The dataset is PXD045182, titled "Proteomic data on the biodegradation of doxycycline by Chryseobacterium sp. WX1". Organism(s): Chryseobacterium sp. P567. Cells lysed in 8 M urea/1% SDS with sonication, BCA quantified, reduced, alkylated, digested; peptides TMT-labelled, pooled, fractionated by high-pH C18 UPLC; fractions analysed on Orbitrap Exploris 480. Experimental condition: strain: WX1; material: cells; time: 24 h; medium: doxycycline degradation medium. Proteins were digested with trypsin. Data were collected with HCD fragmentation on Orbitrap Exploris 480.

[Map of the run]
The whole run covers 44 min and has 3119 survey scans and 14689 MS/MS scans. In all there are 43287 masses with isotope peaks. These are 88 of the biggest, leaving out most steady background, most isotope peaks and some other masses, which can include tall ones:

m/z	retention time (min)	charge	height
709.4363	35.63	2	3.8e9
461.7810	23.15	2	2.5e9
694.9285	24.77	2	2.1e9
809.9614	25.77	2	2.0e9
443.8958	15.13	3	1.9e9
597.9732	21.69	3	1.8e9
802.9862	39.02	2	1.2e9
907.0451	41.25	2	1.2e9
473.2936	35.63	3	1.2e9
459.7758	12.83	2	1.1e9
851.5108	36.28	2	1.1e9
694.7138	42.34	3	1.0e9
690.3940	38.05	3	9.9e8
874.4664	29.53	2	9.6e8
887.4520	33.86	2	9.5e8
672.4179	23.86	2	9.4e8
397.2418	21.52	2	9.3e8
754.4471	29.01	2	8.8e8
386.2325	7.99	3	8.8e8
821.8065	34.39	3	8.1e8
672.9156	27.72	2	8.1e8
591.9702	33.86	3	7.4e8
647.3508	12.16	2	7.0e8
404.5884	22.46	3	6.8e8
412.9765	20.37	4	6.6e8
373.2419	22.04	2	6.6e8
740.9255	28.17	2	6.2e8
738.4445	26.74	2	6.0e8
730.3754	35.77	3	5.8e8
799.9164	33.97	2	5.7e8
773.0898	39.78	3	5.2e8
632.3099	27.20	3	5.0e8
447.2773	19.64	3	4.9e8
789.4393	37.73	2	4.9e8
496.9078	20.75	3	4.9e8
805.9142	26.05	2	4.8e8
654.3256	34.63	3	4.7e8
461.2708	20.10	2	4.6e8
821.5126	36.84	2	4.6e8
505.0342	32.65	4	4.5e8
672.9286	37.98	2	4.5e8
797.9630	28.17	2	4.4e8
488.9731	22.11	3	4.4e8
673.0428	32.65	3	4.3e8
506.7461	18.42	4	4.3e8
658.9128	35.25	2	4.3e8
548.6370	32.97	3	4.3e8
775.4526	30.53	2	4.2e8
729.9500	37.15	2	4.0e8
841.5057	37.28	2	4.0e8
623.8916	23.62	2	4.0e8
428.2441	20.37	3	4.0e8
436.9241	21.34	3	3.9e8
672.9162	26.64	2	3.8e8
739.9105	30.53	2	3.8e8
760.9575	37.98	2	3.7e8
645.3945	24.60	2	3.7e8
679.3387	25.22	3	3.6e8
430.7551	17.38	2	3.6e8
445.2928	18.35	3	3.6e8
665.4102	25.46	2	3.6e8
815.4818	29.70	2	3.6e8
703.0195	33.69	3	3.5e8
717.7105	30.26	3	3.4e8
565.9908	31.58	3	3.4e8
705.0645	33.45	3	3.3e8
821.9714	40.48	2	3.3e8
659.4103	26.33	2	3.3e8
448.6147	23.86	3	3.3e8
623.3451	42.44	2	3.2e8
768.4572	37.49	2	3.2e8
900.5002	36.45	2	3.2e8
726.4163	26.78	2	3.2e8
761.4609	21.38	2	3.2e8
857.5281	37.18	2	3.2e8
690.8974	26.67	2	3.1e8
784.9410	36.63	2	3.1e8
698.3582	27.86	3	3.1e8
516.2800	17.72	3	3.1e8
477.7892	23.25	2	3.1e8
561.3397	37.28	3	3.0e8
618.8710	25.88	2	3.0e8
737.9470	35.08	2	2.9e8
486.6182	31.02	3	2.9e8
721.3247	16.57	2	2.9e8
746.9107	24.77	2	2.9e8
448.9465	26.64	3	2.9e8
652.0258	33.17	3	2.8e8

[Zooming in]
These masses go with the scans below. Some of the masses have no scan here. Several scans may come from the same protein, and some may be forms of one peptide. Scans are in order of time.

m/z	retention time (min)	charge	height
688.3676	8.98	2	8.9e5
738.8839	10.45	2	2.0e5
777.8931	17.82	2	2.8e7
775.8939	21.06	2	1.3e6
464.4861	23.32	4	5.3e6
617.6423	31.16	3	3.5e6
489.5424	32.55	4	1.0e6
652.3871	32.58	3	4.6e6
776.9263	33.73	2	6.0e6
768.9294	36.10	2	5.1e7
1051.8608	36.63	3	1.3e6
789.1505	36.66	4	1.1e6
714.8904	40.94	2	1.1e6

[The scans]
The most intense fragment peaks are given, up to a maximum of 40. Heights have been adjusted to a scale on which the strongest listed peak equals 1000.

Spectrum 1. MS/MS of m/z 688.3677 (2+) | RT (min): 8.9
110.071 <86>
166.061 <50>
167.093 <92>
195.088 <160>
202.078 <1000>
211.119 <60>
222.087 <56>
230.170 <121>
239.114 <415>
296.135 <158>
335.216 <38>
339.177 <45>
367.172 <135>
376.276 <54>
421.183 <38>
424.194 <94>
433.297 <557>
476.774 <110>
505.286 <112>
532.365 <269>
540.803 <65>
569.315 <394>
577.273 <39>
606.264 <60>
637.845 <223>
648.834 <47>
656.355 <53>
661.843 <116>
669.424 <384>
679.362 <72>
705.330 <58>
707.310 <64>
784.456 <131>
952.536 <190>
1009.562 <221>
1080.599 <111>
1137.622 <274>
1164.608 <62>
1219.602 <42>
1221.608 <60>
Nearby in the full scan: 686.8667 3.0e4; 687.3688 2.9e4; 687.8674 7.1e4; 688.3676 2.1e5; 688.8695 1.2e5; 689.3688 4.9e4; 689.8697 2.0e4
Annotated peaks:
mz,ion
376.276,y1
433.297,y2
532.365,y3
669.424,y4
784.456,y5
952.536,y7
476.774,y7^2+
1009.562,y8
505.286,y8^2+
1080.599,y9
540.803,y9^2+
1137.622,y10
569.315,y10^2+
637.845,y11^2+
239.114,b2
296.135,b3
367.172,b4
424.194,b5
707.310,b8
211.119,a2
339.177,a4
679.362,precursor-H2O^2+
167.093,HG-CO internal
195.088,HG internal
421.183,PADH internal
577.273,PADHVG internal
110.071,H immonium
230.170,tag ion
Peptide candidates:
1) THGAGPADHVGK[TMT6plex] | 0.99

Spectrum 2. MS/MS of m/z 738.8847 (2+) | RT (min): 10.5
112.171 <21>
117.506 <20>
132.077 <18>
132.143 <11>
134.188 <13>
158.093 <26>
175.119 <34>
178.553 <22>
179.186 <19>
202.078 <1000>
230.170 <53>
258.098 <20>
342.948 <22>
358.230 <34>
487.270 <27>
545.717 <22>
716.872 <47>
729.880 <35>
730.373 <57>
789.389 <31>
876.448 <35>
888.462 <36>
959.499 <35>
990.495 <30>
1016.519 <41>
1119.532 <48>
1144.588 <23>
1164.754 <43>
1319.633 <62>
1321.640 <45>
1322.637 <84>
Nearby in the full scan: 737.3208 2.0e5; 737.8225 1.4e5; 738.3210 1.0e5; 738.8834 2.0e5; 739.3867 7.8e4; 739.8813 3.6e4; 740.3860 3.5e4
Annotated peaks:
mz,ion
175.119,y1
876.448,y9
990.495,y10
1119.532,y11
358.230,b1
487.270,b2
789.389,b5
888.462,b6
959.499,b7
1016.519,b8
1144.588,b9
158.093,y1-NH3
729.880,precursor-H2O^2+
730.373,precursor-NH3^2+
230.170,tag ion
Peptide candidates:
1) [TMT6plex]-QENTSVAGQTGR | 0.99

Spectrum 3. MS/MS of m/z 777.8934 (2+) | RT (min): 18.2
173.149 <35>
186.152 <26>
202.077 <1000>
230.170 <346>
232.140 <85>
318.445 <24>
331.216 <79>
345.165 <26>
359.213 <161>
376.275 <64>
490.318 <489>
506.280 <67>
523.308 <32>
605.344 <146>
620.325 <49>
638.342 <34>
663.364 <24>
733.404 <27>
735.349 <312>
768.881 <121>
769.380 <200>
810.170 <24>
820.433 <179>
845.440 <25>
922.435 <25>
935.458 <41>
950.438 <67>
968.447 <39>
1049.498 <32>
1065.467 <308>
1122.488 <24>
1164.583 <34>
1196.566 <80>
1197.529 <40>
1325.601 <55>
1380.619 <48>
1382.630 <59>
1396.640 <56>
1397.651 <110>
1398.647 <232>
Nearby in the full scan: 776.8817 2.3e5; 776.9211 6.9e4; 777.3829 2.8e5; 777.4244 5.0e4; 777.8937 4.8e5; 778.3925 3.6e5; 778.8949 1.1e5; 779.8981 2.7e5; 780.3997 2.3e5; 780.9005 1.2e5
Annotated peaks:
mz,ion
376.275,y1
490.318,y3
605.344,y4
733.404,y5
820.433,y6
935.458,y7
1049.498,y8
1196.566,y9
359.213,b1
506.280,b2
620.325,b3
735.349,b4
950.438,b6
1065.467,b7
1122.488,b8
331.216,a1
768.881,precursor-H2O^2+
769.380,precursor-NH3^2+
230.170,tag ion
Peptide candidates:
1) [TMT6plex]-EFNDSQN[Deamidated]GGK[TMT6plex] | 0.99

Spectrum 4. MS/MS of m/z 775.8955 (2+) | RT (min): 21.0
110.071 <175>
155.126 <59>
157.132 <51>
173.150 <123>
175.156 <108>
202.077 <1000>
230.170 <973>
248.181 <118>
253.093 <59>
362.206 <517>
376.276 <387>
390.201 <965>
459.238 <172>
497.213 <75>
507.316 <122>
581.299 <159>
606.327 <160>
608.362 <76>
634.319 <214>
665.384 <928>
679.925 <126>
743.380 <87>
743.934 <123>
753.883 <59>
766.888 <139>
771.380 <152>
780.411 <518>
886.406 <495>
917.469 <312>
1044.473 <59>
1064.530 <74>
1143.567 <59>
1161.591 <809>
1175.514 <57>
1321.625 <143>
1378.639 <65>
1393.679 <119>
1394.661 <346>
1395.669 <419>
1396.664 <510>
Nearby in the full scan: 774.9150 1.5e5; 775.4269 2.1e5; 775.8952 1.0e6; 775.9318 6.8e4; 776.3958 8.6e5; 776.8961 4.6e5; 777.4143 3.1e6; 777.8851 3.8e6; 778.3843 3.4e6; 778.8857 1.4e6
Annotated peaks:
mz,ion
376.276,y1
507.316,y2
608.362,y3
665.384,y4
780.411,y5
917.469,y6
459.238,y6^2+
1064.530,y7
1161.591,y8
581.299,y8^2+
390.201,b1
634.319,b3
771.380,b4
886.406,b5
1044.473,b7
1175.514,b8
362.206,a1
606.327,a3
743.380,a4
766.888,precursor-H2O^2+
253.093,HN[Deamidated] internal
497.213,PFHN[Deamidated] internal
110.071,H immonium
230.170,tag ion
Peptide candidates:
1) [TMT6plex]-C[Carbamidomethyl]PFHN[Deamidated]GTMK[TMT6plex] | 0.99

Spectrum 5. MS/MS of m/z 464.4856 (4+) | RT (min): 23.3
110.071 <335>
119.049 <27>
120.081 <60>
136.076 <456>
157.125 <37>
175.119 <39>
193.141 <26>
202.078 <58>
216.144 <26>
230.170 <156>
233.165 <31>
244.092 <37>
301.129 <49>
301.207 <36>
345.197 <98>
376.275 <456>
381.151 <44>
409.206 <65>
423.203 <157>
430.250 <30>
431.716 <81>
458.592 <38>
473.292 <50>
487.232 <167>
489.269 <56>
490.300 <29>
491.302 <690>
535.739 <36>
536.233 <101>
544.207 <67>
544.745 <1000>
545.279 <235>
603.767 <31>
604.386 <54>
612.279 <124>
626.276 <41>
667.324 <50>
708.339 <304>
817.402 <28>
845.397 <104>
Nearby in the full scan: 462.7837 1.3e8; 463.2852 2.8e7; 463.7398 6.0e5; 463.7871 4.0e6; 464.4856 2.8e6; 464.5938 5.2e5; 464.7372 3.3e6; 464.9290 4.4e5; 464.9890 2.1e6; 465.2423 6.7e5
Annotated peaks:
mz,ion
376.275,y1
491.302,y2
604.386,y3
301.207,b1
430.250,b2
545.279,b3
708.339,b4
845.397,b5
423.203,b5^2+
487.232,b6^2+
544.745,b7^2+
626.276,b8^2+
473.292,y2-H2O
535.739,b7-H2O^2+
536.233,b7-NH3^2+
817.402,a5
244.092,QD internal
301.129,YH internal
381.151,HQD internal
110.071,H immonium
136.076,Y immonium
230.170,tag ion
Peptide candidates:
1) [TMT6plex]-AEDYHQDYLDK[TMT6plex] | 0.98

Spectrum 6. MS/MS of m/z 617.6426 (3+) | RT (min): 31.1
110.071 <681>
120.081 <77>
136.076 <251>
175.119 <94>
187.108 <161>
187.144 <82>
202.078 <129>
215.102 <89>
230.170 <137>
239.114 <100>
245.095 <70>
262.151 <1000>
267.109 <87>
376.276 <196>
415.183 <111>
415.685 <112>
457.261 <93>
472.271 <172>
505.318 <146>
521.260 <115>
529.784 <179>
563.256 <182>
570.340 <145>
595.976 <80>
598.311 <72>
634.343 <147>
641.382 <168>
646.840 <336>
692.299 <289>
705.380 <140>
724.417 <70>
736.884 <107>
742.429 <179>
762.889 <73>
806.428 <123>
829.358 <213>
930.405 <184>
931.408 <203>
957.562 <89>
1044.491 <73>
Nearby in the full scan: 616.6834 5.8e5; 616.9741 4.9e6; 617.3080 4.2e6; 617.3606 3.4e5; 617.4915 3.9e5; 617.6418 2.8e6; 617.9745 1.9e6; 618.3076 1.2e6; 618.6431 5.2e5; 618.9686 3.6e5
Annotated peaks:
mz,ion
175.119,y1
262.151,y2
563.256,y4
692.299,y5
829.358,y6
415.183,y6^2+
930.405,y7
521.260,b3
634.343,b4
705.380,b5
806.428,b6
457.261,b3-CH4SO
570.340,b4-CH4SO
641.382,b5-CH4SO
742.429,b6-CH4SO
239.114,TH internal
267.109,HE internal
110.071,H immonium
230.170,tag ion
415.685,y6^2+ M+1
931.408,y7 M+1
Peptide candidates:
1) [TMT6plex]-M[Oxidation]SGIATLTHEWDSR isolated at M+2 | 0.99

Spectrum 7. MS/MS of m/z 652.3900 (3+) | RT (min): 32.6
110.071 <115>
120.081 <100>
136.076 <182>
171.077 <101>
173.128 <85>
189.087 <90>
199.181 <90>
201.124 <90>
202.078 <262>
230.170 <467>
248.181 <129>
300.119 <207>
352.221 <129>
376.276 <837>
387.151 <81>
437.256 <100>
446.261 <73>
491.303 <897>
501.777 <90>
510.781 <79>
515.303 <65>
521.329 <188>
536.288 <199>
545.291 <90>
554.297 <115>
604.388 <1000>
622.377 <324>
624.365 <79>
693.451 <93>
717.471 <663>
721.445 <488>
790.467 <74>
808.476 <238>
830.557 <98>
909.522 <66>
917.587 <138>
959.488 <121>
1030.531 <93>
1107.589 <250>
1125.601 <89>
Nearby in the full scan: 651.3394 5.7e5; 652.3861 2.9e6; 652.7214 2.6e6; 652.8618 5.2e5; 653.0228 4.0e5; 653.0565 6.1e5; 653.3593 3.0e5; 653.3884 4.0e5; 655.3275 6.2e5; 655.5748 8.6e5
Annotated peaks:
mz,ion
376.276,y1
491.303,y2
604.388,y3
717.471,y4
830.557,y5
917.587,y6
521.329,b2
622.377,b3
721.445,b4
808.476,b5
909.522,b6
1125.601,b8
515.303,y7-NH3^2+
352.221,b4-H2O^2+
790.467,b5-H2O
446.261,b6-H2O^2+
510.781,b7-H2O^2+
1107.589,b8-H2O
554.297,b8-H2O^2+
693.451,a4
171.077,ST-H2O internal
173.128,TV-CO internal
189.087,ST internal
201.124,TV internal
136.076,Y immonium
230.170,tag ion
Peptide candidates:
1) K[TMT6plex]YTVSTESLLIDK[TMT6plex] | 0.98

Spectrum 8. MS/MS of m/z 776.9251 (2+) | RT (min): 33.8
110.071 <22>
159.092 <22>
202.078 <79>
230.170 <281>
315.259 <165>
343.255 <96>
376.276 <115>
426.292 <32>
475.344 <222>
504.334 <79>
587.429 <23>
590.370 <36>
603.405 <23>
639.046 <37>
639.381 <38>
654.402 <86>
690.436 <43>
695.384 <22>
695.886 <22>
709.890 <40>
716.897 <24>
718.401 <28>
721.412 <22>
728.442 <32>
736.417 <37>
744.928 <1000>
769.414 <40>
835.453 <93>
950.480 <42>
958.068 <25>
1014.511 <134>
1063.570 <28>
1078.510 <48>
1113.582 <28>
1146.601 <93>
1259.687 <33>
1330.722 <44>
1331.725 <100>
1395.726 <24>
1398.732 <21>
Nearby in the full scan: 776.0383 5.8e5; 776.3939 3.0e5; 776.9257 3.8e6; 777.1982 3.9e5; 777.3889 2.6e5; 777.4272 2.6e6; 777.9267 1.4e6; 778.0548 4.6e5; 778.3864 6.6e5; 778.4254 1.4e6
Annotated peaks:
mz,ion
376.276,y1
475.344,y2
590.370,y3
721.412,y4
835.453,y5
950.480,y6
1063.570,y7
343.255,b1
718.401,b4
1078.510,b7
1146.601,y8-CH4SO
426.292,b2-CH4SO
654.402,b4-CH4SO
1014.511,b7-CH4SO
1113.582,b8-CH4SO
315.259,a1
744.928,precursor-CH4SO^2+
230.170,tag ion
Peptide candidates:
1) [TMT6plex]-IM[Oxidation]LDNMDVK[TMT6plex] | 0.99

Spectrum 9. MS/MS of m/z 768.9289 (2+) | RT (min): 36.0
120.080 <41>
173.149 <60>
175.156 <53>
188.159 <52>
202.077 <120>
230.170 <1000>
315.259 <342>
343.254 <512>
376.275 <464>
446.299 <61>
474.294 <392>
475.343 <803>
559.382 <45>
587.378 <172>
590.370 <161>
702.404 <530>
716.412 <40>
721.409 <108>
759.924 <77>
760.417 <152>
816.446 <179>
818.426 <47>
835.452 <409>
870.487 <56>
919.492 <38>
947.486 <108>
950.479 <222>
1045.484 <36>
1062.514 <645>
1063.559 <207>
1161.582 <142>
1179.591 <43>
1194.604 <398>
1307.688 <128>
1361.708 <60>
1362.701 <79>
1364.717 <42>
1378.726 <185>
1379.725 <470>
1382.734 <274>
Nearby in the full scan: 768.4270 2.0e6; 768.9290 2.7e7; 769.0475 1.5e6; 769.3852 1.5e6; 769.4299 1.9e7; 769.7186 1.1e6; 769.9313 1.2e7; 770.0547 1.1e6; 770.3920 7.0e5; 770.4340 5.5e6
Compared with scan 8, the neutral mass is about 15.99 Da lighter. Shared peaks include that scan's b1, y1, y2, y3, y4, y5, y6 and y7. Shifted by that mass: scan 8's b4 to 702.404, b7 to 1062.514.
Annotated peaks:
mz,ion
376.275,y1
475.343,y2
590.370,y3
721.409,y4
835.452,y5
950.479,y6
1063.559,y7
1194.604,y8
343.254,b1
474.294,b2
587.378,b3
702.404,b4
816.446,b5
947.486,b6
1062.514,b7
1161.582,b8
818.426,y5-NH3
1045.484,b7-NH3
315.259,a1
446.299,a2
559.382,a3
919.492,a6
759.924,precursor-H2O^2+
760.417,precursor-NH3^2+
230.170,tag ion
Peptide candidates:
1) [TMT6plex]-IMLDNMDVK[TMT6plex] | 0.99

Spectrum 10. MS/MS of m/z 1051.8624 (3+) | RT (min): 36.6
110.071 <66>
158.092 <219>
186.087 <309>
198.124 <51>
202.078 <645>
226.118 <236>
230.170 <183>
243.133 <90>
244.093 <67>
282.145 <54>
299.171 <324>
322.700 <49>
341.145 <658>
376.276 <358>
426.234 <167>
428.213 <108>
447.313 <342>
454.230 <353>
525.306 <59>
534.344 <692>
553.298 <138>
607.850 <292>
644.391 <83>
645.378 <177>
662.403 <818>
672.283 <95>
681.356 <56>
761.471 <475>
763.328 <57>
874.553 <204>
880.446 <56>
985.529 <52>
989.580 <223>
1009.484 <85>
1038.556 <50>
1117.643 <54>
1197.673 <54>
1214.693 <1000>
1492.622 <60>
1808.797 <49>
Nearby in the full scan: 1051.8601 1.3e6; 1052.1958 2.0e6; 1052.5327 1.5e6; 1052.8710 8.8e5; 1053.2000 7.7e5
Annotated peaks:
mz,ion
376.276,y1
447.313,y2
534.344,y3
662.403,y4
761.471,y5
874.553,y6
989.580,y7
1117.643,y8
1214.693,y9
607.850,y9^2+
186.087,b2
299.171,b3
428.213,b4
672.283,b6
763.328,b14^2+
644.391,y4-H2O
645.378,y4-NH3
322.700,y4-H2O^2+
1197.673,y9-NH3
282.145,b3-NH3
1808.797,b17-H2O
158.092,a2
198.124,PQ-CO internal
226.118,PQ internal
243.133,LE internal
244.093,QD internal
341.145,PQD internal
454.230,IPQD internal
553.298,PQDLV internal
681.356,PQDLVQ internal
110.071,H immonium
230.170,tag ion
Peptide candidates:
1) NALEEDIQDGDHSTLSTIPQDLVQSAK[TMT6plex] | 0.99

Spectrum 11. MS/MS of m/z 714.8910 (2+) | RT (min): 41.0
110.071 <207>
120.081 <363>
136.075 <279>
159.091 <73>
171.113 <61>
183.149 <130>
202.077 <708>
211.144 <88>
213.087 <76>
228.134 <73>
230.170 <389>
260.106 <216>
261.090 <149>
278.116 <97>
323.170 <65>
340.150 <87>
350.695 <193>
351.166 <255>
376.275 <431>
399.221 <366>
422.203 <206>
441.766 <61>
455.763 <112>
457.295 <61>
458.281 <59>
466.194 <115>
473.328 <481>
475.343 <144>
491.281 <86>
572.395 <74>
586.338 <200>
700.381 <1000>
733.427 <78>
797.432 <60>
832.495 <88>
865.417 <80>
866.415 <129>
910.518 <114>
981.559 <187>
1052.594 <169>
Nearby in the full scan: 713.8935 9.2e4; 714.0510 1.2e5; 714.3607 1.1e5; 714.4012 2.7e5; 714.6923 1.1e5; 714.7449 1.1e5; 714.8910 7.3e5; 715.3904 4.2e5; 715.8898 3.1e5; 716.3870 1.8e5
Annotated peaks:
mz,ion
278.116,y2
457.295,b2
586.338,b3
700.381,b4
797.432,b5
910.518,b6
981.559,b7
1052.594,b8
260.106,y2-H2O
261.090,y2-NH3
230.170,tag ion
Peptide candidates:
1) [TMT6plex]-NLENPLAAVQM | 0.99

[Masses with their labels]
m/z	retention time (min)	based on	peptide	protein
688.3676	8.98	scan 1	THGAGPADHVGK[TMT6plex]	katG
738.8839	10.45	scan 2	[TMT6plex]-QENTSVAGQTGR	Proline dehydrogenase (A0A411DIB4)
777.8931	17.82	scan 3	[TMT6plex]-EFNDSQN[Deamidated]GGK[TMT6plex]	katG
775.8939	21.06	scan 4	[TMT6plex]-C[Carbamidomethyl]PFHN[Deamidated]GTMK[TMT6plex]	katG
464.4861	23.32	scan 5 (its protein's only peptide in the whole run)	[TMT6plex]-AEDYHQDYLDK[TMT6plex]	msrB (rests on one peptide)
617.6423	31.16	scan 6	[TMT6plex]-M[Oxidation]SGIATLTHEWDSR isolated at M+2	nadC
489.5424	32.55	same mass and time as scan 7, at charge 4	K[TMT6plex]YTVSTESLLIDK[TMT6plex]	katG
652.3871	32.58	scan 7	K[TMT6plex]YTVSTESLLIDK[TMT6plex]	katG
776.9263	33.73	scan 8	[TMT6plex]-IM[Oxidation]LDNMDVK[TMT6plex]	nadC
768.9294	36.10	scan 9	[TMT6plex]-IMLDNMDVK[TMT6plex]	nadC
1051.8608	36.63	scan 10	NALEEDIQDGDHSTLSTIPQDLVQSAK[TMT6plex]	nadC
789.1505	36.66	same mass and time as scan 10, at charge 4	NALEEDIQDGDHSTLSTIPQDLVQSAK[TMT6plex]	nadC
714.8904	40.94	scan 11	[TMT6plex]-NLENPLAAVQM	katG

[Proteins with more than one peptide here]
- Scans 1, 3, 4, 7 and 11: 5 peptides of Catalase-peroxidase (katG, A0A411DK29, Chryseobacterium indologenes). These scans cover residues 11-19, 235-245, 295-306, 545-554 and 619-631 of its 759 residues.
- Scans 6, 8, 9 and 10: 3 peptides of nicotinate-nucleotide diphosphorylase (carboxylating) (nadC, A0A411DR94, Chryseobacterium indologenes). These scans cover residues 18-44, 112-125 and 221-229 of its 286 residues.